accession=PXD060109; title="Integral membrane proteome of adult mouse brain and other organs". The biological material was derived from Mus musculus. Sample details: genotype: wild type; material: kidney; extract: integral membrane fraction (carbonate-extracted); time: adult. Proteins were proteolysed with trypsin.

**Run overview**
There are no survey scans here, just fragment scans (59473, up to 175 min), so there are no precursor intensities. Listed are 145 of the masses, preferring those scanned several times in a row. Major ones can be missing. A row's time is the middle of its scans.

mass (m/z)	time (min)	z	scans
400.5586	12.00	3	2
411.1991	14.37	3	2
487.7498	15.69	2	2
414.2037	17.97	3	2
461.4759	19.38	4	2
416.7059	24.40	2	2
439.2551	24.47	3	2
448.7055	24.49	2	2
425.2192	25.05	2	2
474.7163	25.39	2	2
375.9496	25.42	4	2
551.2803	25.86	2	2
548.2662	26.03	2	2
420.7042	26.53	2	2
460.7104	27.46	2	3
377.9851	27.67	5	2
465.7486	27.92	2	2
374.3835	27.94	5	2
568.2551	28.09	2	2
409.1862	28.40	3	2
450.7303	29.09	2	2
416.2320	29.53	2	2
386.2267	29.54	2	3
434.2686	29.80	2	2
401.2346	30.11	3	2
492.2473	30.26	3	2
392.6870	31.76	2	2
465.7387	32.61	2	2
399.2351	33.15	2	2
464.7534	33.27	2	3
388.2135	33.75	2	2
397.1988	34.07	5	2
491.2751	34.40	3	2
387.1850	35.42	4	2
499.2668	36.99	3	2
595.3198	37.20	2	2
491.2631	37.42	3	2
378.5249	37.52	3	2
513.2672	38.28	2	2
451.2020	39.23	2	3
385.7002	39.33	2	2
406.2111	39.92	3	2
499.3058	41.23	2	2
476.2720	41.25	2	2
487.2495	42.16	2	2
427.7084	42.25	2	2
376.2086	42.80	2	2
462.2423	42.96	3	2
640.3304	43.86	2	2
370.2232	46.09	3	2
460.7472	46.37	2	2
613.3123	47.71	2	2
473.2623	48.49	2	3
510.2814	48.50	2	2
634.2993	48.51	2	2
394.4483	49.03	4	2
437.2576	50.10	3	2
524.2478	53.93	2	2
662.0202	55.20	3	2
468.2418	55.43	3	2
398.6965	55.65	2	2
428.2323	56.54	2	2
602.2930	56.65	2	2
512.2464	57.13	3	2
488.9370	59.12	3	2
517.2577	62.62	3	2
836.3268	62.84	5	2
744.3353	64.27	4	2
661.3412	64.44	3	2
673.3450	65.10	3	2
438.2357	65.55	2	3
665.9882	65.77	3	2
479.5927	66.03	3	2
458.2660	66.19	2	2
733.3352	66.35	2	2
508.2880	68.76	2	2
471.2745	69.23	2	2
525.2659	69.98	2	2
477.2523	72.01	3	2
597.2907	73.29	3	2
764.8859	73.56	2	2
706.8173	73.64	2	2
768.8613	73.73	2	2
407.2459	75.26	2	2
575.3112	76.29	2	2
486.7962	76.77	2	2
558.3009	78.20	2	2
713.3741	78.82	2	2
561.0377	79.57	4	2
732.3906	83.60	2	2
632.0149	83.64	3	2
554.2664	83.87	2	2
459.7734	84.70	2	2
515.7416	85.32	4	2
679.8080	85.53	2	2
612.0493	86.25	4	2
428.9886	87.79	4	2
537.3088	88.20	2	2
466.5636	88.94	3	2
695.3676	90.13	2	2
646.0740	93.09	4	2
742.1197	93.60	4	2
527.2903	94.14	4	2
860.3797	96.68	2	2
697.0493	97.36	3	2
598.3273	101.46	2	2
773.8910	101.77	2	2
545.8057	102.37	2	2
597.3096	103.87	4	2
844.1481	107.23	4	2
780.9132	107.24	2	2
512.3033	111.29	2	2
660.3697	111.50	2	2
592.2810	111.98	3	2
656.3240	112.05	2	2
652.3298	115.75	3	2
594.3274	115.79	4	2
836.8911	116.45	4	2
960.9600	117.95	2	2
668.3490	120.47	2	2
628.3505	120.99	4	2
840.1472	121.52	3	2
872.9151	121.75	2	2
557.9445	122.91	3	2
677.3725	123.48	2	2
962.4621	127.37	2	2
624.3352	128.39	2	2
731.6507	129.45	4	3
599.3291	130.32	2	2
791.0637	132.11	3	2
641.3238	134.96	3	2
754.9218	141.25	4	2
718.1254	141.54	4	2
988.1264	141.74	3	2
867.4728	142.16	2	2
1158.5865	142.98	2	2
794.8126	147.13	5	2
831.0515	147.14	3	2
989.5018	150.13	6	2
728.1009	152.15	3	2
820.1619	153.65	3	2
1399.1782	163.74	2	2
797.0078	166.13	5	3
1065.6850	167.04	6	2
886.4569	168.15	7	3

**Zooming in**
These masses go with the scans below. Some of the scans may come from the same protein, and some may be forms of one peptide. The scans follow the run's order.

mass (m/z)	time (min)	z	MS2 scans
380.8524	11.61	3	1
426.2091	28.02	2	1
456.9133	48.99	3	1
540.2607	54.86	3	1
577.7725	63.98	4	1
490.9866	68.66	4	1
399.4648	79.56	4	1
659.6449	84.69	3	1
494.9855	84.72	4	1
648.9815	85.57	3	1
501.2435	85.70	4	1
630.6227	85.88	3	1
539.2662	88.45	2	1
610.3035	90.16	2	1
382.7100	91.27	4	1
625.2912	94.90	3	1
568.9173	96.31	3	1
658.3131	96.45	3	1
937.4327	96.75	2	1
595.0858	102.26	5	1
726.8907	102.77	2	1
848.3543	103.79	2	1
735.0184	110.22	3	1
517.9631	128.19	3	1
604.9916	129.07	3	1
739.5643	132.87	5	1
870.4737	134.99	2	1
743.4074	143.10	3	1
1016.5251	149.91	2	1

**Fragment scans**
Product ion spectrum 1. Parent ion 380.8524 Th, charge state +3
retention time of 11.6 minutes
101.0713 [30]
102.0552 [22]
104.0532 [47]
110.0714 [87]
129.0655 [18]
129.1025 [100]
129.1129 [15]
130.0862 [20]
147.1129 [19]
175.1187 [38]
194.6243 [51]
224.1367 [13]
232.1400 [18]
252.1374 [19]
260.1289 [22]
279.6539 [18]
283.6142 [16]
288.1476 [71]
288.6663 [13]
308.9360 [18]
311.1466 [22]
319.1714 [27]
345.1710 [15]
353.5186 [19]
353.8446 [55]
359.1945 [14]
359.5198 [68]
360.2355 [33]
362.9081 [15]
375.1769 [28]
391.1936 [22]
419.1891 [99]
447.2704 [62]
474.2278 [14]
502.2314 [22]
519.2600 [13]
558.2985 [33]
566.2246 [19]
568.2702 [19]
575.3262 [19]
Marked peaks: 101.0713 (imm Q), 104.0532 (imm M), 129.1025 (y1-H2O), 129.1129 (a1), 130.0862 (y1-NH3), 147.1129 (y1), 224.1367 (y4 2+), 279.6539 (y5-NH3 2+), 283.6142 (b4 2+), 288.1476 (b2), 359.5198 (p-CH4SO 3+), 360.2355 (y3), 375.1769 (p-NH3 3+), 391.1936 (a3), 419.1891 (b3), 447.2704 (y4), 558.2985 (y5-NH3), 566.2246 (b4), 575.3262 (y5)
Possible sequences:
1. RMMM(ox)QSGRK - 98%
Protein: ADP/ATP translocase 2 (Slc25a5, P51881) (or a close relative)

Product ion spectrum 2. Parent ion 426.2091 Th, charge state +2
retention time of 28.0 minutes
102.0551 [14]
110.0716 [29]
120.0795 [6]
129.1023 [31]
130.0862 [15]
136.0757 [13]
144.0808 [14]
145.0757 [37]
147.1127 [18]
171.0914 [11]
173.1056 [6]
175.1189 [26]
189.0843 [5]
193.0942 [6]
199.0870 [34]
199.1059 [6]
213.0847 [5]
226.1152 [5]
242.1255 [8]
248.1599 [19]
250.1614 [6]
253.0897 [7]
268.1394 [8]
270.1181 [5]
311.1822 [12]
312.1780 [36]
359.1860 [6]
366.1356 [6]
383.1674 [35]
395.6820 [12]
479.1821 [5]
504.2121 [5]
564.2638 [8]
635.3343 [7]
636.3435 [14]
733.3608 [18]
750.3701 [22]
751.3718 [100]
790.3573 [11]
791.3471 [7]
Marked peaks: no ion series assigned
Possible sequences: none found

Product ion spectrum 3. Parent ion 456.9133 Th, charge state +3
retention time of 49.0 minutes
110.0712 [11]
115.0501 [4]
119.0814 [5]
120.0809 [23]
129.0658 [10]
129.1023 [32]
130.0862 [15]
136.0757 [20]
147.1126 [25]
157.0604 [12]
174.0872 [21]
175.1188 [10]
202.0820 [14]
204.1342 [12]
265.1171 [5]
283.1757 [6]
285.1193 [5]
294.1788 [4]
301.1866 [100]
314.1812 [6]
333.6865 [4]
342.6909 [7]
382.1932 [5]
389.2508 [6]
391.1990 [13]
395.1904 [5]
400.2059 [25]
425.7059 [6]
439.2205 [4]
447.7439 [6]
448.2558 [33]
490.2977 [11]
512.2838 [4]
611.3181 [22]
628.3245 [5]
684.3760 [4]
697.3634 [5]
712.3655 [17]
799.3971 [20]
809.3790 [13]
Marked peaks: 120.0809 (imm F), 129.1023 (y1-H2O), 130.0862 (y1-NH3), 147.1126 (y1), 294.1788 (y2), 512.2838 (y4), 628.3245 (y11 2+)
Possible sequences:
1. IARDEGSKAFFK - 90%
Protein: ADP/ATP translocase 2 (Slc25a5, P51881)

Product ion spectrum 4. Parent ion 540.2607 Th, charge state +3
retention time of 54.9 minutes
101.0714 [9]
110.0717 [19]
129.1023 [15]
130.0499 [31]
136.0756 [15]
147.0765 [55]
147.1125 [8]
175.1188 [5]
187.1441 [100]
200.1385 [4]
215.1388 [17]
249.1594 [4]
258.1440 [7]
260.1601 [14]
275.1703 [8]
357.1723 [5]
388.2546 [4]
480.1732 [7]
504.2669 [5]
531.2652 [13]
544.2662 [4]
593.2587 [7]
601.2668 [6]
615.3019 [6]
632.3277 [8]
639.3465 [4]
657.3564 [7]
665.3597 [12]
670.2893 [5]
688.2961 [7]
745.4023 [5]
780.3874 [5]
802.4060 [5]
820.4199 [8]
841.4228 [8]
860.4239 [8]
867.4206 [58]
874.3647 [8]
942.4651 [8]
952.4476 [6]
Marked peaks: 101.0714 (imm Q), 129.1023 (y1-H2O), 147.1125 (y1), 258.1440 (y2-H2O), 504.2669 (y4), 601.2668 (b7), 615.3019 (y5-NH3), 632.3277 (y5), 670.2893 (b8-H2O), 688.2961 (b8), 745.4023 (y6), 860.4239 (y7), 874.3647 (b10)
Possible sequences:
1. GGRGDTGSADIQDLEK - 90%
Protein: Signal recognition particle receptor subunit beta (Srprb, P47758)

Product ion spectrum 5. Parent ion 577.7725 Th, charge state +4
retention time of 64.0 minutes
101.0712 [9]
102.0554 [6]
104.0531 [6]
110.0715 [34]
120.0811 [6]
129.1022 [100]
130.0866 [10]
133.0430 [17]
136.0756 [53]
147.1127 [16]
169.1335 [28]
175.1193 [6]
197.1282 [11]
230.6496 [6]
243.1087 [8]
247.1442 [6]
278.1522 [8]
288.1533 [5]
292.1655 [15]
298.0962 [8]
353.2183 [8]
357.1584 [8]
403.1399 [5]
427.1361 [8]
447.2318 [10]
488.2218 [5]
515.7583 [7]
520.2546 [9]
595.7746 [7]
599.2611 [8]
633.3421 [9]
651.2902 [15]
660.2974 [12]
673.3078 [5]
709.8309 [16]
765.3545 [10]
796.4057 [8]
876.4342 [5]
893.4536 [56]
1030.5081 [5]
Marked peaks: 101.0712 (imm Q), 102.0554 (imm E), 104.0531 (imm M), 110.0715 (imm H), 129.1022 (y1-H2O), 130.0866 (y1-NH3), 133.0430 (imm C(cam)), 136.0756 (imm Y), 147.1127 (y1), 169.1335 (internal-PV-CO), 197.1282 (internal-PV), 243.1087 (internal-NQ), 278.1522 (y2), 292.1655 (b2), 298.0962 (internal-C(cam)H), 357.1584 (internal-PVC(cam)), 403.1399 (internal-C(cam)NQ), 427.1361 (internal-EC(cam)H), 447.2318 (y7 2+), 515.7583 (y8 2+), 520.2546 (y4), 595.7746 (y9 2+), 599.2611 (internal-PVC(cam)NQ), 633.3421 (y5), 651.2902 (y10-H2O 2+), 660.2974 (y10 2+), 709.8309 (y11 2+), 765.3545 (y12-NH3 2+), 796.4057 (y6), 876.4342 (y7-NH3), 893.4536 (y7), 1030.5081 (y8)
Possible sequences:
1. YKPVC(cam)NQVEC(cam)HPYLNQMK - 99%
Protein: Aldo-keto reductase family 1 member C21 (Akr1c21, Q91WR5)

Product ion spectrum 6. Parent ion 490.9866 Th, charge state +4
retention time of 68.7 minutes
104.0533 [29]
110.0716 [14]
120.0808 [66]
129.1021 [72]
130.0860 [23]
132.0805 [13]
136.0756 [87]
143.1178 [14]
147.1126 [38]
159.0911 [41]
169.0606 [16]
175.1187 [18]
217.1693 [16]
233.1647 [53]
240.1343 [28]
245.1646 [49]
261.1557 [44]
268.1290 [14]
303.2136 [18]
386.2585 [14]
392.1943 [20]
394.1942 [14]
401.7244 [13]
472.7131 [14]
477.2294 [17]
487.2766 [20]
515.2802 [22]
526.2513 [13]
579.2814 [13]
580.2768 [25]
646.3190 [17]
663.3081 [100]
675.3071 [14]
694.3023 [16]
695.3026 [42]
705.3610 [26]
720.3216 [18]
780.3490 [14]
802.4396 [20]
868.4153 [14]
Marked peaks: 104.0533 (imm M), 129.1021 (y1-H2O), 130.0860 (y1-NH3), 136.0756 (imm Y), 147.1126 (y1), 159.0911 (imm W), 303.2136 (y2), 487.2766 (y3-H2O), 515.2802 (b5), 526.2513 (y8 2+), 646.3190 (b6), 780.3490 (y5)
Possible sequences:
1. KGTDIMYTGTLDC(cam)W(ox)RK - 40%
2. another sequence or form - 60%
Protein: ADP/ATP translocase 2 (Slc25a5, P51881), if the peptide is right

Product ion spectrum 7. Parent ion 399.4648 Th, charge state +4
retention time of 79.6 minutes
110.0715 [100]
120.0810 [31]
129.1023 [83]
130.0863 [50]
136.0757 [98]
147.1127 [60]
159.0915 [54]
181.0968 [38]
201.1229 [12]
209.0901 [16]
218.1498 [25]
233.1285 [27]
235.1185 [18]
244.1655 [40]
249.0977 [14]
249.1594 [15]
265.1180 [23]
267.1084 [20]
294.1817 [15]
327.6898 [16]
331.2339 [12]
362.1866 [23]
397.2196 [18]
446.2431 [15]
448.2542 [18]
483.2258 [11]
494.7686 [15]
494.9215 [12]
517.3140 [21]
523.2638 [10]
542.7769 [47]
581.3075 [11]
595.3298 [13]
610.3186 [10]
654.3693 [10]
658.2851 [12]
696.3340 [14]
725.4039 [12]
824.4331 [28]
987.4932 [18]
Marked peaks: 110.0715 (imm H), 129.1023 (y1-H2O), 130.0863 (y1-NH3), 136.0757 (imm Y), 147.1127 (y1), 159.0915 (imm W), 201.1229 (y2-NH3), 218.1498 (y2), 249.0977 (internal-EH-H2O), 249.1594 (a2), 267.1084 (internal-EH), 327.6898 (y5 2+), 331.2339 (y3), 397.2196 (y10 3+), 517.3140 (y4), 595.3298 (y10 2+), 654.3693 (y5), 725.4039 (y6)
Possible sequences:
1. LYEHEVVAHWIAK - 99%
Protein: Acyl-CoA dehydrogenase family member 11 (Acad11, Q80XL6)

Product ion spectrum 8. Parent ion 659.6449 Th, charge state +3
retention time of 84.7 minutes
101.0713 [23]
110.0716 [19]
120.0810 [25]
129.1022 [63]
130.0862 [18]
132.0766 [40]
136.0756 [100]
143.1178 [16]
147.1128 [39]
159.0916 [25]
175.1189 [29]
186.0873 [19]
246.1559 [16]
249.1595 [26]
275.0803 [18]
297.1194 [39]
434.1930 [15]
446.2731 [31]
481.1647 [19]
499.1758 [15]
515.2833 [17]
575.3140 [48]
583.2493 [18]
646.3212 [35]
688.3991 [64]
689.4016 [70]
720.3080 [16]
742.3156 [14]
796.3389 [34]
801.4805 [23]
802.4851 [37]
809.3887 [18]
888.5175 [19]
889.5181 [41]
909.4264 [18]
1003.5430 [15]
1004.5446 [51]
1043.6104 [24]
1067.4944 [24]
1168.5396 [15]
Marked peaks: 129.1022 (y1-H2O), 130.0862 (y1-NH3), 136.0756 (imm Y), 147.1128 (y1), 159.0916 (imm W), 515.2833 (b5), 646.3212 (b6), 720.3080 (b13-NH3 2+), 796.3389 (y5), 809.3887 (b7), 909.4264 (y6), 1067.4944 (y8), 1168.5396 (y9)
Possible sequences:
1. KGTDIMYTGTLDC(cam)W(diox)RK - 40%
2. another sequence or form - 60%
Protein: ADP/ATP translocase 2 (Slc25a5, P51881), if the peptide is right

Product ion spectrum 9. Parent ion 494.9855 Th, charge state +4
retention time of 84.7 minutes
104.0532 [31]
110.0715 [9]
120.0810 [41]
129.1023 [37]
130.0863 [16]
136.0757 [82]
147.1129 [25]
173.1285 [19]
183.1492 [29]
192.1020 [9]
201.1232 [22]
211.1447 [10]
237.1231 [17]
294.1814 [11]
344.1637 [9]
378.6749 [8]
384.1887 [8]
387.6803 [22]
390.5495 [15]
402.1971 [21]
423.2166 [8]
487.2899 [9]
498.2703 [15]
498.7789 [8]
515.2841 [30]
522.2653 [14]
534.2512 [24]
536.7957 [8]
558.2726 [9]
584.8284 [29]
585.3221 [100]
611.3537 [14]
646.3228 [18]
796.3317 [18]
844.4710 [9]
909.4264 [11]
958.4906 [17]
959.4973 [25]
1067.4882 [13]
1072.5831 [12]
Marked peaks: 104.0532 (imm M), 129.1023 (y1-H2O), 130.0863 (y1-NH3), 136.0757 (imm Y), 147.1129 (y1), 384.1887 (b4-H2O), 402.1971 (b4), 487.2899 (a5), 515.2841 (b5), 534.2512 (y8 2+), 646.3228 (b6), 796.3317 (y5), 909.4264 (y6), 1067.4882 (y8)
Possible sequences:
1. KGTDIMYTGTLDC(cam)W(diox)RK - 40%
2. another sequence or form - 60%
Protein: ADP/ATP translocase 2 (Slc25a5, P51881), if the peptide is right

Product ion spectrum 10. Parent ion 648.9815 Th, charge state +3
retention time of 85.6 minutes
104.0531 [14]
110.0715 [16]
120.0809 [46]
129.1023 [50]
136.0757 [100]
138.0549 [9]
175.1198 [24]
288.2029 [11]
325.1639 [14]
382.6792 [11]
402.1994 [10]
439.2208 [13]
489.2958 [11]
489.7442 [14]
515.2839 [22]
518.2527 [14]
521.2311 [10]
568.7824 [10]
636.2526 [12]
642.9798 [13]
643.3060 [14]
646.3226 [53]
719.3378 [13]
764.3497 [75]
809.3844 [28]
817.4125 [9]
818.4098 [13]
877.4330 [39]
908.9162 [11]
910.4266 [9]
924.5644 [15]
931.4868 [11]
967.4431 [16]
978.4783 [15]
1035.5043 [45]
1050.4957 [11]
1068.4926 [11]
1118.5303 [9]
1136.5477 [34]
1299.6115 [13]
Marked peaks: 104.0531 (imm M), 129.1023 (y1-H2O), 136.0757 (imm Y), 325.1639 (y4 2+), 382.6792 (y5 2+), 402.1994 (b4), 439.2208 (y6 2+), 489.2958 (y3), 489.7442 (y7 2+), 515.2839 (b5), 518.2527 (y8 2+), 568.7824 (y9 2+), 642.9798 (p-H2O 3+), 643.3060 (p-NH3 3+), 646.3226 (b6), 764.3497 (y5), 809.3844 (b7), 877.4330 (y6), 908.9162 (y15 2+), 910.4266 (b8), 967.4431 (b9), 978.4783 (y7), 1035.5043 (y8), 1050.4957 (b10-H2O), 1068.4926 (b10), 1118.5303 (y9-H2O), 1136.5477 (y9), 1299.6115 (y10)
Possible sequences:
1. KGTDIMYTGTLDC(cam)WRK - 99%
Protein: ADP/ATP translocase 2 (Slc25a5, P51881)

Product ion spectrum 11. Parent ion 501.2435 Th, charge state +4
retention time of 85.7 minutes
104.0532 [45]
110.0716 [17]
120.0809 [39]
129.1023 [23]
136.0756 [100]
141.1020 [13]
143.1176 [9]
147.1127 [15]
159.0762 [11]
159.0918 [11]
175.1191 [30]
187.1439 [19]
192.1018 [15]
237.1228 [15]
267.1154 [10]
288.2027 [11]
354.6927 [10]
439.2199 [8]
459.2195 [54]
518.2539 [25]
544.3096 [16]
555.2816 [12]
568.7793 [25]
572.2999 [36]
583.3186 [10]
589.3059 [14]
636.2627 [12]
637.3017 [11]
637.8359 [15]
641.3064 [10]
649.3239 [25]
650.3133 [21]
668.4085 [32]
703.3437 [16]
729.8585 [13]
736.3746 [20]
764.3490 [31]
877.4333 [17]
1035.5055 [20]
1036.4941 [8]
Marked peaks: 104.0532 (imm M), 129.1023 (y1-H2O), 136.0756 (imm Y), 147.1127 (y1), 159.0762 (internal-GT), 159.0918 (imm W), 439.2199 (y6 2+), 459.2195 (b4), 518.2539 (y8 2+), 544.3096 (a5), 555.2816 (b5-NH3), 568.7793 (y9 2+), 572.2999 (b5), 641.3064 (y10-H2O 2+), 649.3239 (y4), 650.3133 (y10 2+), 703.3437 (b6), 764.3490 (y5), 877.4333 (y6), 1035.5055 (y8)
Possible sequences:
1. KGTD(cam)IMYTGTLDC(cam)WRK - 25%
2. K(cam)GTDIMYTGTLDC(cam)WRK - 25%
3. (cam)-KGTDIMYTGTLDC(cam)WRK - 20%
4. another sequence or form - 30%
The fragments leave the site open.
Protein: ADP/ATP translocase 2 (Slc25a5, P51881), if the peptide is right

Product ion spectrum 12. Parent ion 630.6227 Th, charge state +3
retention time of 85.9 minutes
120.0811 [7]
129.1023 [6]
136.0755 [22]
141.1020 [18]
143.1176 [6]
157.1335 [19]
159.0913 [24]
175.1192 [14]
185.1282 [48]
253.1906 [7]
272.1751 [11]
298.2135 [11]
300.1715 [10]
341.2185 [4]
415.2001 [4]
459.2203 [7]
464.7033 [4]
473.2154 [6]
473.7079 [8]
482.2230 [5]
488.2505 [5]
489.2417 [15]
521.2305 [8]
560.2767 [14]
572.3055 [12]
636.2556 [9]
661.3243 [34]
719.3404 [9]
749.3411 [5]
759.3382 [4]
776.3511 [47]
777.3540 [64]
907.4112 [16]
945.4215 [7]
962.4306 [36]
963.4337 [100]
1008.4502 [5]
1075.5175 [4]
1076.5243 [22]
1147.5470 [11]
Marked peaks: 136.0755 (imm Y), 159.0913 (imm W), 175.1192 (y1), 459.2203 (b4), 521.2305 (y3), 572.3055 (b5), 636.2556 (y4), 719.3404 (b6), 749.3411 (y5), 907.4112 (y7), 1008.4502 (y8)
Possible sequences:
1. KGTD(cam)IM(ox)YTGTLDC(cam)WR - 45%
2. K(cam)GTDIM(ox)YTGTLDC(cam)WR - 20%
3. (cam)-KGTDIM(ox)YTGTLDC(cam)WR - 10%
4. another sequence or form - 25%
The fragments leave the site open.
Protein: ADP/ATP translocase 2 (Slc25a5, P51881), if the peptide is right

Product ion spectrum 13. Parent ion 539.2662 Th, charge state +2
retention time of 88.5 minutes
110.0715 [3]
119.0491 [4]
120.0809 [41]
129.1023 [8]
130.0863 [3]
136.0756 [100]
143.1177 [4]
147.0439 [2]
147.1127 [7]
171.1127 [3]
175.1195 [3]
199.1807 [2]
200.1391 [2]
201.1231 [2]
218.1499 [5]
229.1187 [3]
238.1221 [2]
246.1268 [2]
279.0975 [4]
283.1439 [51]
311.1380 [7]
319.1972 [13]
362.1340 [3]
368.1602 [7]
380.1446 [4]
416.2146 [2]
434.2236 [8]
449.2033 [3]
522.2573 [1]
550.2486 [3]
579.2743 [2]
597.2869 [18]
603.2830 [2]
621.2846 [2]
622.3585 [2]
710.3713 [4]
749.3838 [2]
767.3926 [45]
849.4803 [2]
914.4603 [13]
Marked peaks: 120.0809 (imm F), 129.1023 (y1-H2O), 130.0863 (y1-NH3), 136.0756 (imm Y), 143.1177 (internal-GI-CO), 147.1127 (y1), 171.1127 (internal-GI), 200.1391 (y2-H2O), 201.1231 (y2-NH3), 218.1499 (y2), 279.0975 (internal-YD), 283.1439 (a2), 311.1380 (b2), 319.1972 (y3), 362.1340 (internal-YDT-H2O), 368.1602 (b3), 380.1446 (internal-YDT), 416.2146 (y4-H2O), 434.2236 (y4), 449.2033 (internal-GIYD), 579.2743 (y5-H2O), 597.2869 (y5), 710.3713 (y6), 749.3838 (y7-H2O), 767.3926 (y7), 914.4603 (y8)
Possible sequences:
1. YFGIYDTAK - 99%
Protein: ADP/ATP translocase 2 (Slc25a5, P51881)

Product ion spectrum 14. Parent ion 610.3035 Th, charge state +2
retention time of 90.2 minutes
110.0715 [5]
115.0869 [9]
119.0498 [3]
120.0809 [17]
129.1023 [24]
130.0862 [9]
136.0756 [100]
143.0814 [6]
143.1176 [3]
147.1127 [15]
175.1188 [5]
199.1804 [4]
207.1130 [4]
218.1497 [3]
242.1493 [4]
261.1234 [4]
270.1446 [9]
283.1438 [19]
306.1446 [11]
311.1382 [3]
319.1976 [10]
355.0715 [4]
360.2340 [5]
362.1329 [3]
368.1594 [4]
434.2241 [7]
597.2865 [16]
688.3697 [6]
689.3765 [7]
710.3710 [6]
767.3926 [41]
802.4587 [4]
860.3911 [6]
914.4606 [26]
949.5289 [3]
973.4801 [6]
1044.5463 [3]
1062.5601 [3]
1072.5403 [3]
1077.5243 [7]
Compared with scan 13, the neutral mass is about 142.07 Da heavier. The peaks in common include that scan's y1, y2, y3, y4, y5, y6, y7 and y8.
Marked peaks: 115.0869 (a2), 120.0809 (imm F), 129.1023 (y1-H2O), 130.0862 (y1-NH3), 136.0756 (imm Y), 143.0814 (b2), 147.1127 (y1), 218.1497 (y2), 283.1438 (internal-YF-CO), 306.1446 (b3), 311.1382 (internal-YF), 319.1976 (y3), 368.1594 (internal-YFG), 434.2241 (y4), 597.2865 (y5), 710.3710 (y6), 767.3926 (y7), 914.4606 (y8), 1077.5243 (y9)
Possible sequences:
1. AAYFGIYDTAK - 99%
Protein: ADP/ATP translocase 2 (Slc25a5, P51881)

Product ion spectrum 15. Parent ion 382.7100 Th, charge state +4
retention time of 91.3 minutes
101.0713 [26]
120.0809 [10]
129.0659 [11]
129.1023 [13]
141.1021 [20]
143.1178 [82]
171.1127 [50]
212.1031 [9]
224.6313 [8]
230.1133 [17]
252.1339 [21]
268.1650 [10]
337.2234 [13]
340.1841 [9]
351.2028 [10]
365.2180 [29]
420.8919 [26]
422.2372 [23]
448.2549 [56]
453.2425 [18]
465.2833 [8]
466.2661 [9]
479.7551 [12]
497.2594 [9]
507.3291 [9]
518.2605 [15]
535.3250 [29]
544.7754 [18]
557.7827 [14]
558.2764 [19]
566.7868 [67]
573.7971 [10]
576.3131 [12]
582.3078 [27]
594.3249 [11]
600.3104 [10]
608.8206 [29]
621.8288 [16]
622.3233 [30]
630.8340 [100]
Marked peaks: no ion series assigned
Possible sequences: no confident match

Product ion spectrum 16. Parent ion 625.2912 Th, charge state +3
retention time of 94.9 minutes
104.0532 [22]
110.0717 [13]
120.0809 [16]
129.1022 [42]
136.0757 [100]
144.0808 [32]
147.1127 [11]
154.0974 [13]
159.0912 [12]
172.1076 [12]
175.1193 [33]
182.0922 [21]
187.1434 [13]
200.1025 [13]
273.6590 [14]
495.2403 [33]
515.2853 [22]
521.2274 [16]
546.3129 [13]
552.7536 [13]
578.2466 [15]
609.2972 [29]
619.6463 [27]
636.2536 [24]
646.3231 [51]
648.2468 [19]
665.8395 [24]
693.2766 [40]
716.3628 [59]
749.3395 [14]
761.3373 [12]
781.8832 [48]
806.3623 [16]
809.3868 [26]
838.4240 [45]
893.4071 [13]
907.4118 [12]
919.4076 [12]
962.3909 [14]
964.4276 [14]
Compared with scan 10, the neutral mass is about 71.07 Da lighter. The peaks in common include scan 10's b5, b6 and b7. Moved by the same mass: scan 10's y5 to 693.2766 (y4 here), y6 to 806.3623 (y5 here), y7 to 907.4118 (y6 here), y8 to 964.4276 (y7 here).
Marked peaks: 104.0532 (imm M), 136.0757 (imm Y), 159.0912 (imm W), 175.1193 (y1), 515.2853 (b5), 521.2274 (y3), 646.3231 (b6), 693.2766 (y4), 806.3623 (y5), 809.3868 (b7), 893.4071 (b8-NH3), 907.4118 (y6), 964.4276 (y7)
Possible sequences:
1. KGTDIMYTGTLD(cam)C(cam)WR - 75%
2. another sequence or form - 25%
Protein: ADP/ATP translocase 2 (Slc25a5, P51881), if the peptide is right

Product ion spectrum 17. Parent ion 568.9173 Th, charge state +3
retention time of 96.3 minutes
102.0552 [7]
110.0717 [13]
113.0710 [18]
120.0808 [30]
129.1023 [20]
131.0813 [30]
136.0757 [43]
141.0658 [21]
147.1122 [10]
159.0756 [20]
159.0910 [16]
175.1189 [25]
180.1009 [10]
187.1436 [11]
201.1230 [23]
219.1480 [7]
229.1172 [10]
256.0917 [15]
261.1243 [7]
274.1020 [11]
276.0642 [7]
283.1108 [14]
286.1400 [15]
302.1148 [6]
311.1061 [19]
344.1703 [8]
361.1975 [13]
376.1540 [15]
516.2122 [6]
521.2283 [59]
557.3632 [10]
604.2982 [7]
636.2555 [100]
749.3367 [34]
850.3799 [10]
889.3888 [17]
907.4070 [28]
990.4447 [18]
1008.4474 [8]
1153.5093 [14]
Marked peaks: 131.0813 (a2), 136.0757 (imm Y), 141.0658 (b2-H2O), 159.0756 (b2), 159.0910 (imm W), 175.1189 (y1), 201.1230 (internal-DI-CO), 229.1172 (internal-DI), 256.0917 (b3-H2O), 261.1243 (internal-IM(ox)), 274.1020 (b3), 276.0642 (internal-DC(cam)), 283.1108 (internal-M(ox)Y-CO), 311.1061 (internal-M(ox)Y), 344.1703 (y2-NH3), 361.1975 (y2), 376.1540 (internal-DIM(ox)), 516.2122 (b5-H2O), 521.2283 (y3), 636.2555 (y4), 749.3367 (y5), 850.3799 (y6), 889.3888 (y7-H2O), 907.4070 (y7), 990.4447 (y8-H2O), 1008.4474 (y8), 1153.5093 (y9-H2O)
Possible sequences:
1. GTDIM(ox)YTGTLDC(cam)WR - 99%
Protein: ADP/ATP translocase 2 (Slc25a5, P51881)

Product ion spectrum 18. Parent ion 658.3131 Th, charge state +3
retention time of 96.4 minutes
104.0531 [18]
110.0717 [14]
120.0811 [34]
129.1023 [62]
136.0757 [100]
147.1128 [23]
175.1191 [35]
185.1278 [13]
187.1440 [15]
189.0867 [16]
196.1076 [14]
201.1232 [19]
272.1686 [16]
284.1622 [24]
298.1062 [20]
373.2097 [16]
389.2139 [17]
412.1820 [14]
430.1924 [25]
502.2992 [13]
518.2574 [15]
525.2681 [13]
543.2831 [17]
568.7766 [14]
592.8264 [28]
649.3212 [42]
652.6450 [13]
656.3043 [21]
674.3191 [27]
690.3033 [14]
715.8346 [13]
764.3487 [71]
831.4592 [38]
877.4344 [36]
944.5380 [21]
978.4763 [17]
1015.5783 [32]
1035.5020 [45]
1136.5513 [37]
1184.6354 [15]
Relative to scan 10, this peptide measures about 27.99 Da heavier. The peaks in common include scan 10's y5, y6, y7, y8, y8 2+, y9 and y9 2+. Moved by the same mass: that scan's b4 to 430.1924, b5 to 543.2831, b6 to 674.3191.
Marked peaks: 104.0531 (imm M), 129.1023 (a1), 136.0757 (imm Y), 147.1128 (y1), 196.1076 (b2-H2O), 373.2097 (internal-TGTL), 412.1820 (b4-H2O), 430.1924 (b4), 518.2574 (y8 2+), 525.2681 (b5-H2O), 543.2831 (b5), 568.7766 (y9 2+), 649.3212 (y4), 652.6450 (p-NH3 3+), 656.3043 (b6-H2O), 674.3191 (b6), 715.8346 (y11 2+), 764.3487 (y5), 877.4344 (y6), 978.4763 (y7), 1035.5020 (y8), 1136.5513 (y9)
Possible sequences:
1. (fo)-KGTDIMYTGTLDC(cam)WRK - 90%
Protein: ADP/ATP translocase 2 (Slc25a5, P51881)

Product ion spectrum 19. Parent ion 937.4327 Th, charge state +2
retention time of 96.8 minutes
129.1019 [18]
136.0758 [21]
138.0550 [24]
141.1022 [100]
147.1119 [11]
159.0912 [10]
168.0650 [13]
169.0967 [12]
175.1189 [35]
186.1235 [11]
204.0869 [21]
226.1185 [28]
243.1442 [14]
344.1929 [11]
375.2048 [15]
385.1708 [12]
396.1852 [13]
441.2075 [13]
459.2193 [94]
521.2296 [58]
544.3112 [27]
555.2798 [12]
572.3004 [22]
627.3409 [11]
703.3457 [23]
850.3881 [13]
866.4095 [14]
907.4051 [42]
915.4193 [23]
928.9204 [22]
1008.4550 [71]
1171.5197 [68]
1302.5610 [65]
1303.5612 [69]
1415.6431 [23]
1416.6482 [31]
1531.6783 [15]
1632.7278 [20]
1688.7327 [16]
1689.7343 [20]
Against scan 17, the neutral mass is about 169.12 Da heavier. Shared peaks include that scan's y1, y3, y6, y7 and y8.
Marked peaks: 136.0758 (imm Y), 159.0912 (imm W), 175.1189 (y1), 186.1235 (b1), 226.1185 (b2-NH3), 243.1442 (b2), 344.1929 (b3), 441.2075 (b4-H2O), 459.2193 (b4), 521.2296 (y3), 544.3112 (a5), 555.2798 (b5-NH3), 572.3004 (b5), 703.3457 (b6), 850.3881 (y6), 866.4095 (b7), 907.4051 (y7), 928.9204 (p-NH3 2+), 1008.4550 (y8), 1171.5197 (y9), 1302.5610 (y10), 1303.5612 (y10 isotope), 1415.6431 (y11), 1416.6482 (y11 isotope), 1688.7327 (y14), 1689.7343 (y14 isotope)
Possible sequences:
1. (cam)-KGTDIMYTGTLDC(cam)WR - 75%
2. K(cam)GTDIMYTGTLDC(cam)WR - 15%
The fragments leave the site open.
Protein: ADP/ATP translocase 2 (Slc25a5, P51881)

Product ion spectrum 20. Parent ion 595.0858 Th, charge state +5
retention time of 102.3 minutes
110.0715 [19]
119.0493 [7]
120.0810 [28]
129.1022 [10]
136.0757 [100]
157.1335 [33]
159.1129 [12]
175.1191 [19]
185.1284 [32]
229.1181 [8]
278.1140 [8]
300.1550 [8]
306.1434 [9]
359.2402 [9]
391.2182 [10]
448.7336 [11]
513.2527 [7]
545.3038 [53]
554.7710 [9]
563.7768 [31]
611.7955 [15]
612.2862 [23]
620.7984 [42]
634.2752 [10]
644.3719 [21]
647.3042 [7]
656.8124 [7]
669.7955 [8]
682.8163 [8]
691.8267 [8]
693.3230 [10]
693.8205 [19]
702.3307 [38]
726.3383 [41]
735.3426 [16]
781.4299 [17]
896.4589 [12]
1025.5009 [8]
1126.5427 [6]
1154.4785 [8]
Marked peaks: 110.0715 (imm H), 120.0810 (imm F), 136.0757 (imm Y), 157.1335 (a2), 175.1191 (y1), 185.1284 (b2), 229.1181 (internal-ID), 278.1140 (internal-YN), 300.1550 (internal-AID), 359.2402 (y3), 391.2182 (y7 2+), 448.7336 (y8 2+), 513.2527 (y9 2+), 545.3038 (y5), 554.7710 (y10-H2O 2+), 563.7768 (y10 2+), 611.7955 (y11-H2O 2+), 612.2862 (y11-NH3 2+), 620.7984 (y11 2+), 644.3719 (y6), 647.3042 (b12-H2O 2+), 682.8163 (b13-H2O 2+), 691.8267 (b13 2+), 693.3230 (y12-H2O 2+), 693.8205 (y12-NH3 2+), 702.3307 (y12 2+), 726.3383 (b14-H2O 2+), 735.3426 (b14 2+), 781.4299 (y7), 896.4589 (y8), 1025.5009 (y9), 1126.5427 (y10)
Possible sequences:
1. IAIDAGFHHFDSASVYNTEDHVGEAIR - 99%
Protein: Aldo-keto reductase family 1 member C21 (Akr1c21, Q91WR5)

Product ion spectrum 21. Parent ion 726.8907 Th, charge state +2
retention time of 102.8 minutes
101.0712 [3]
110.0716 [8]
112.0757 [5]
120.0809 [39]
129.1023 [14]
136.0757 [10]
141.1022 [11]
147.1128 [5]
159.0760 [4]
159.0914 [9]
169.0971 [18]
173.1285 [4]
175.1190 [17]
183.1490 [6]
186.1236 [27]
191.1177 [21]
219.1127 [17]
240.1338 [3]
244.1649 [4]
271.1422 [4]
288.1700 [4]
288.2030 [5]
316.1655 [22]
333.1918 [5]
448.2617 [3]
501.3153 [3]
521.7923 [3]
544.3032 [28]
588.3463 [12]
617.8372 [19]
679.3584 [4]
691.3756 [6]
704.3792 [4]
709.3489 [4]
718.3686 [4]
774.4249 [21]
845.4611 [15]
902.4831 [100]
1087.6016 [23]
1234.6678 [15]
Marked peaks: 120.0809 (imm F), 159.0914 (imm W), 175.1190 (y1), 191.1177 (a2), 219.1127 (b2), 288.2030 (y2), 333.1918 (internal-FK(cam)), 501.3153 (y4), 544.3032 (y9 2+), 588.3463 (y5), 617.8372 (y10 2+), 679.3584 (b6), 691.3756 (y11 2+), 774.4249 (y6), 845.4611 (y7), 902.4831 (y8), 1087.6016 (y9), 1234.6678 (y10)
Possible sequences:
1. AFFK(cam)GAWSNVLR - 90%
Protein: ADP/ATP translocase 2 (Slc25a5, P51881) (or a close relative)

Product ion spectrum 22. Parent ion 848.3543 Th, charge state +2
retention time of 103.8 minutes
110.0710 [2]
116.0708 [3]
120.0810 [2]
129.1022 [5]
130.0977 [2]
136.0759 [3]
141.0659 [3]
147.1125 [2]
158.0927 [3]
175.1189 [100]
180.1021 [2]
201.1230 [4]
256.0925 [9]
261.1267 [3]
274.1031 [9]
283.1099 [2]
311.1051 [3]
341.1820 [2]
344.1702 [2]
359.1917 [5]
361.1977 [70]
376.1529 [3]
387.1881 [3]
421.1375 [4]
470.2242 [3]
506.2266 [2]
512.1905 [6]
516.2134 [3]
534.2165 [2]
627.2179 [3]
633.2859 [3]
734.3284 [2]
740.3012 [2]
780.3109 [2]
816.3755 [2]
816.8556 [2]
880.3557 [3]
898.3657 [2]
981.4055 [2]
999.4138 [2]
Against scan 17, the neutral mass is about 9.04 Da lighter. The peaks in common include that scan's b3, y1 and y2. Moved by the same mass: scan 17's y3 to 512.1905, y4 to 627.2179, y5 to 740.3012, y7 to 898.3657, y8 to 999.4138.
Marked peaks: 136.0759 (imm Y), 141.0659 (b2-H2O), 158.0927 (y1-NH3), 175.1189 (y1), 256.0925 (b3-H2O), 261.1267 (internal-IM(ox)), 274.1031 (b3), 283.1099 (internal-M(ox)Y-CO), 311.1051 (internal-M(ox)Y), 344.1702 (y2-NH3), 359.1917 (a4), 361.1977 (y2), 376.1529 (internal-DIM(ox)), 387.1881 (b4), 470.2242 (b5-CH4SO), 506.2266 (a5), 512.1905 (y3), 516.2134 (b5-H2O), 534.2165 (b5), 627.2179 (y4), 633.2859 (b6-CH4SO), 734.3284 (b7-CH4SO), 740.3012 (y5), 880.3557 (y7-H2O), 898.3657 (y7), 981.4055 (y8-H2O), 999.4138 (y8)
Possible sequences:
1. GTDIM(ox)YTGTLDC(triox)WR - 90%
Protein: ADP/ATP translocase 2 (Slc25a5, P51881)

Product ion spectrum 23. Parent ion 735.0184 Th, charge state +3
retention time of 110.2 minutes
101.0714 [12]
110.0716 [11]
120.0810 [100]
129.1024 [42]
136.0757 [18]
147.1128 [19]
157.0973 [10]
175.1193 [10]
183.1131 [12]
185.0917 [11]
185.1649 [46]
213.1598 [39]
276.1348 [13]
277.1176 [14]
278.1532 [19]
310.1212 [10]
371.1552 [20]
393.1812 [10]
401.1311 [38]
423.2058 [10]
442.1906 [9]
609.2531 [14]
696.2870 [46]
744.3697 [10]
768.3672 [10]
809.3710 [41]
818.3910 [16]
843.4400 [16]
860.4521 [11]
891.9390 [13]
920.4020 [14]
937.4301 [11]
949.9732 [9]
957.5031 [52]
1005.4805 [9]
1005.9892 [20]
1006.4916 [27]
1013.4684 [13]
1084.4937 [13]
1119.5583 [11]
Marked peaks: 101.0714 (imm Q), 120.0810 (imm F), 129.1024 (y1-H2O), 147.1128 (y1), 278.1532 (y2), 393.1812 (y3), 609.2531 (y5), 696.2870 (y6), 744.3697 (b6), 809.3710 (y7), 843.4400 (b7), 920.4020 (y8-NH3), 937.4301 (y8), 1084.4937 (y9), 1119.5583 (b9)
Possible sequences:
1. IKENMQVFEFQLSSEDMK - 99%
Protein: Aldo-keto reductase family 1 member C21 (Akr1c21, Q91WR5)

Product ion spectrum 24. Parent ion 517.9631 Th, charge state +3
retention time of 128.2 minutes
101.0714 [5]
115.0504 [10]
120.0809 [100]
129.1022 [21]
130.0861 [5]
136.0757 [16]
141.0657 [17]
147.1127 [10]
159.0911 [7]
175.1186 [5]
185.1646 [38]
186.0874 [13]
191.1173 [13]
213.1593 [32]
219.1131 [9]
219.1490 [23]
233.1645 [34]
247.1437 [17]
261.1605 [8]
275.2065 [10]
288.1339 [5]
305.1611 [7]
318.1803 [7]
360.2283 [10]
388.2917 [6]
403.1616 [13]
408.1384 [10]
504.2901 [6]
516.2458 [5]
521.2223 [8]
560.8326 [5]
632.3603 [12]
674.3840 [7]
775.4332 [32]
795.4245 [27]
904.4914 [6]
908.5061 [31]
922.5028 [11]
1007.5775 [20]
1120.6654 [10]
Marked peaks: 115.0504 (b2), 120.0809 (imm F), 129.1022 (y1-H2O), 130.0861 (y1-NH3), 136.0757 (imm Y), 147.1127 (y1), 185.1646 (internal-VL-CO), 186.0874 (b3), 191.1173 (internal-AF-CO), 213.1593 (internal-VL), 219.1131 (internal-AF), 219.1490 (internal-FV-CO), 247.1437 (internal-FV), 275.2065 (y2), 318.1803 (internal-AFV), 360.2283 (internal-FVL), 388.2917 (y3), 408.1384 (internal-YDE), 504.2901 (y8 2+), 521.2223 (internal-LYDE), 560.8326 (y9 2+), 632.3603 (y5), 795.4245 (y6), 908.5061 (y7), 1007.5775 (y8), 1120.6654 (y9)
Possible sequences:
1. GGAFVLVLYDEIKK - 99%
Protein: ADP/ATP translocase 2 (Slc25a5, P51881) (or a close relative)

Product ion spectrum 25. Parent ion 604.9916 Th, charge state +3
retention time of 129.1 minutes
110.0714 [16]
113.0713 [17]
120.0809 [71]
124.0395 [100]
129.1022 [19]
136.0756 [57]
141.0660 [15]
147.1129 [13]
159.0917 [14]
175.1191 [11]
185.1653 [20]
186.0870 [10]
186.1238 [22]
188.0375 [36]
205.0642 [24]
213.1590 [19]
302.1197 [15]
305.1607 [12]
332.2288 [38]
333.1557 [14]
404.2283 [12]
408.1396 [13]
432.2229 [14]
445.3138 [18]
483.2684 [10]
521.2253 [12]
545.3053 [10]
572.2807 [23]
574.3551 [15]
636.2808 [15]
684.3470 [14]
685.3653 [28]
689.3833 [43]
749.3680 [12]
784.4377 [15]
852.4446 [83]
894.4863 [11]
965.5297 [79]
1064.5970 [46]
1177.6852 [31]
Marked peaks: 120.0809 (imm F), 129.1022 (y1-H2O), 136.0756 (imm Y), 141.0660 (b2-CH4SO), 147.1129 (y1), 185.1653 (internal-VL-CO), 186.0870 (internal-GGA), 205.0642 (b2), 213.1590 (internal-VL), 332.2288 (y2), 333.1557 (internal-GGAF), 408.1396 (internal-YDE), 445.3138 (y3), 483.2684 (y7 2+), 521.2253 (internal-LYDE), 572.2807 (b7-CH4SO), 574.3551 (y4), 636.2808 (b7), 685.3653 (b8-CH4SO), 689.3833 (y5), 749.3680 (b8), 784.4377 (b9-CH4SO), 852.4446 (y6), 965.5297 (y7), 1064.5970 (y8), 1177.6852 (y9)
Possible sequences:
1. GM(ox)GGAFVLVLYDEIK(cam)K - 90%
Protein: ADP/ATP translocase 2 (Slc25a5, P51881) (or a close relative)

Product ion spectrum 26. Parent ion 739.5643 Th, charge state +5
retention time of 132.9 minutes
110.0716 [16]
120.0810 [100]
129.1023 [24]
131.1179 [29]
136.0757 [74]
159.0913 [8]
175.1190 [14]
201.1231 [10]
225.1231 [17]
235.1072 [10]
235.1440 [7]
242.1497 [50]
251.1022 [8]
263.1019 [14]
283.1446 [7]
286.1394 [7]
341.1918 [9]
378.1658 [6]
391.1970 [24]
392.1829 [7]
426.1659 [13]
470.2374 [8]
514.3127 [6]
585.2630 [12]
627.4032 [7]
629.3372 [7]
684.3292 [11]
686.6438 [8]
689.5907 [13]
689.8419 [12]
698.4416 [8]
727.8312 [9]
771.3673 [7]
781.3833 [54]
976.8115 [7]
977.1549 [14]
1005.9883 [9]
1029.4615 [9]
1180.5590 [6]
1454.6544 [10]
Marked peaks: 110.0716 (imm H), 120.0810 (imm F), 129.1023 (y1-H2O), 136.0757 (imm Y), 225.1231 (b2-NH3), 235.1072 (internal-FD-CO), 242.1497 (b2), 263.1019 (internal-FD), 341.1918 (y3), 378.1658 (internal-DYV), 391.1970 (y7 2+), 392.1829 (internal-DLY), 426.1659 (internal-FDY), 470.2374 (y4), 585.2630 (y5), 684.3292 (y6), 727.8312 (y13 2+), 781.3833 (y7), 976.8115 (y25 3+), 1005.9883 (y18 2+), 1454.6544 (y13)
Possible sequences:
1. LQFDYVDLYLIHYPM(ox)ALKPGEENFPVDEHGK - 90%
Protein: Aldo-keto reductase family 1 member C21 (Akr1c21, Q91WR5)

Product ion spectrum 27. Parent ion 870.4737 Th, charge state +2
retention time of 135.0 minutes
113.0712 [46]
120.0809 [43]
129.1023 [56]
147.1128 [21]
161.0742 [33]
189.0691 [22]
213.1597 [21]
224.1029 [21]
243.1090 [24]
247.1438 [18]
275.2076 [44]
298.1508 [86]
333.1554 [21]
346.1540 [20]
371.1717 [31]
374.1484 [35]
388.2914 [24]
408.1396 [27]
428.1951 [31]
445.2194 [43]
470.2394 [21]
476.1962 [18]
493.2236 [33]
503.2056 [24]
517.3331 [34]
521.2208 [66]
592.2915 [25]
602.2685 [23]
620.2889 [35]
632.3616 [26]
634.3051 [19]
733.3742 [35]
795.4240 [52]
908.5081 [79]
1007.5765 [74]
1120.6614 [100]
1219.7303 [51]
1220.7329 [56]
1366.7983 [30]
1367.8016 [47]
Against scan 24, this peptide measures about 188.07 Da heavier. Recurring here: scan 24's y1, y2, y3, y5, y6, y7, y8 and y9. Moved by the same mass: that scan's b3 to 374.1484 (b5 here).
Marked peaks: 120.0809 (imm F), 129.1023 (y1-H2O), 147.1128 (y1), 161.0742 (a2), 189.0691 (b2), 213.1597 (internal-VL), 247.1438 (internal-FV), 275.2076 (y2), 333.1554 (internal-GGAF), 346.1540 (a5), 374.1484 (b5), 388.2914 (y3), 408.1396 (internal-YDE), 493.2236 (a6), 503.2056 (b6-H2O), 517.3331 (y4), 521.2208 (b6), 592.2915 (a7), 620.2889 (b7), 632.3616 (y5), 733.3742 (b8), 795.4240 (y6), 908.5081 (y7), 1007.5765 (y8), 1120.6614 (y9), 1219.7303 (y10), 1220.7329 (y10 isotope), 1366.7983 (y11), 1367.8016 (y11 isotope)
Possible sequences:
1. GMGGAFVLVLYDEIKK - 99%
Protein: ADP/ATP translocase 2 (Slc25a5, P51881) (or a close relative)

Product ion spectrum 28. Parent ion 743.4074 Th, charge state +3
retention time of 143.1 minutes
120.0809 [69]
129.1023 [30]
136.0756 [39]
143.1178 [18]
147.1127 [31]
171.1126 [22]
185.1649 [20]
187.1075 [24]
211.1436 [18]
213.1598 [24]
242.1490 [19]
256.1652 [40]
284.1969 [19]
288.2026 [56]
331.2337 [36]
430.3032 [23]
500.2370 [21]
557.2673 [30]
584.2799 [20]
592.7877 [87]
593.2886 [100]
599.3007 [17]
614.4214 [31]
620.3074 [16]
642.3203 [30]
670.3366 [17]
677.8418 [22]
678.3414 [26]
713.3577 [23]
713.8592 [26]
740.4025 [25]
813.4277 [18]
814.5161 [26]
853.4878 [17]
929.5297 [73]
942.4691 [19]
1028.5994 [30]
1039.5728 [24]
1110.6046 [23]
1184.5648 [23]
Marked peaks: 136.0756 (imm Y), 256.1652 (b3), 288.2026 (y2), 740.4025 (y6), 853.4878 (y7), 1039.5728 (y8), 1110.6046 (y9)
Possible sequences:
1. AAIYVSVAETLAWLHSLDIR - 90%
Protein: Acyl-CoA dehydrogenase family member 11 (Acad11, Q80XL6)

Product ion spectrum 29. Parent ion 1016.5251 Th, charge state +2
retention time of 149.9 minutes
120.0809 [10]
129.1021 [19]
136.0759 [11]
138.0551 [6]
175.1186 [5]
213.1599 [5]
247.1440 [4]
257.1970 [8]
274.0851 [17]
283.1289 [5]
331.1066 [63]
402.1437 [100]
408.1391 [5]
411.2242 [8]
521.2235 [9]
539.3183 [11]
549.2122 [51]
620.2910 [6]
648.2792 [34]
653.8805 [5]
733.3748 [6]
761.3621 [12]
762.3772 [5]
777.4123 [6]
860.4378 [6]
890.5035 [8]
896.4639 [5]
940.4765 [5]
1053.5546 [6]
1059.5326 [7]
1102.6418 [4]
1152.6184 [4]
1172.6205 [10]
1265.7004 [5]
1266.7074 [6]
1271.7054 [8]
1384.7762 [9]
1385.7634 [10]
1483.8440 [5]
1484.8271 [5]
Marked peaks: 120.0809 (imm F), 136.0759 (imm Y), 213.1599 (internal-VL), 247.1440 (internal-FV), 257.1970 (internal-KK), 274.0851 (b3), 283.1289 (y2), 331.1066 (b4), 402.1437 (b5), 408.1391 (internal-YDE), 411.2242 (y3), 521.2235 (internal-LYDE), 539.3183 (y4), 549.2122 (b6), 648.2792 (b7), 733.3748 (a8), 761.3621 (b8), 860.4378 (b9), 896.4639 (y7), 1059.5326 (y8), 1172.6205 (y9), 1384.7762 (y11), 1483.8440 (y12)
Possible sequences:
1. (fo)-GMGGAFVLVLYDEIKKYT - 90%
Protein: ADP/ATP translocase 2 (Slc25a5, P51881)

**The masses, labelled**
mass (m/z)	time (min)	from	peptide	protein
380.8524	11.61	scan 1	RMMM(ox)QSGRK	Slc25a5 (or a close relative)
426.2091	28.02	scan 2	not assigned	-
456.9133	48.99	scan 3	IARDEGSKAFFK	Slc25a5
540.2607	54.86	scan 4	GGRGDTGSADIQDLEK	Srprb
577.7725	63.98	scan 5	YKPVC(cam)NQVEC(cam)HPYLNQMK	Akr1c21
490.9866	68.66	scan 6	KGTDIMYTGTLDC(cam)W(ox)RK (only a guess)	Slc25a5, if the peptide is right
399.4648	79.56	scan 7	LYEHEVVAHWIAK	Acad11
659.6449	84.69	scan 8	KGTDIMYTGTLDC(cam)W(diox)RK (only a guess)	Slc25a5, if the peptide is right
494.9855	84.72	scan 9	KGTDIMYTGTLDC(cam)W(diox)RK (only a guess)	Slc25a5, if the peptide is right
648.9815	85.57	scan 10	KGTDIMYTGTLDC(cam)WRK	Slc25a5
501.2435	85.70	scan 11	KGTD(cam)IMYTGTLDC(cam)WRK (only a guess)	Slc25a5, if the peptide is right
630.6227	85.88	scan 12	KGTD(cam)IM(ox)YTGTLDC(cam)WR (only a guess)	Slc25a5, if the peptide is right
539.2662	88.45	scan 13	YFGIYDTAK	Slc25a5
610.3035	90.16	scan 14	AAYFGIYDTAK	Slc25a5
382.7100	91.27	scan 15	not assigned	-
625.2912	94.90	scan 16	KGTDIMYTGTLD(cam)C(cam)WR (uncertain)	Slc25a5, if the peptide is right
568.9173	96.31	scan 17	GTDIM(ox)YTGTLDC(cam)WR	Slc25a5
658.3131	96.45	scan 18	(fo)-KGTDIMYTGTLDC(cam)WRK	Slc25a5
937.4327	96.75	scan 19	(cam)-KGTDIMYTGTLDC(cam)WR (site uncertain)	Slc25a5
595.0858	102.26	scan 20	IAIDAGFHHFDSASVYNTEDHVGEAIR	Akr1c21
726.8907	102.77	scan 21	AFFK(cam)GAWSNVLR	Slc25a5 (or a close relative)
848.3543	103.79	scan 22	GTDIM(ox)YTGTLDC(triox)WR	Slc25a5
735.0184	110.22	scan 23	IKENMQVFEFQLSSEDMK	Akr1c21
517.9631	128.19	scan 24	GGAFVLVLYDEIKK	Slc25a5 (or a close relative)
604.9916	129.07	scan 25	GM(ox)GGAFVLVLYDEIK(cam)K	Slc25a5 (or a close relative)
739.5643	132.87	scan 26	LQFDYVDLYLIHYPM(ox)ALKPGEENFPVDEHGK	Akr1c21
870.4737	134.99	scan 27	GMGGAFVLVLYDEIKK	Slc25a5 (or a close relative)
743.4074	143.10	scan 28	AAIYVSVAETLAWLHSLDIR	Acad11
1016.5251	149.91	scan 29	(fo)-GMGGAFVLVLYDEIKKYT	Slc25a5

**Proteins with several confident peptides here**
- Scans 1, 3, 10, 13, 14, 17, 18, 19, 21, 22, 24, 25, 27 and 29: 11 peptides of ADP/ATP translocase 2 (Slc25a5, P51881). These scans cover residues 189-199 and 237-298 of its 298 residues. 4 of the peptides could also come from a close relative. Scans 6, 8, 9, 11, 12 and 16 may belong here too.
- Scans 5, 20, 23 and 26: 4 peptides of Aldo-keto reductase family 1 member C21 (Akr1c21, Q91WR5). These scans cover residues 40-66, 106-136, 184-201 and 277-294 of its 323 residues.
- Scans 7 and 28: 2 peptides of Acyl-CoA dehydrogenase family member 11 (Acad11, Q80XL6). These scans cover residues 141-160 and 663-675 of its 779 residues.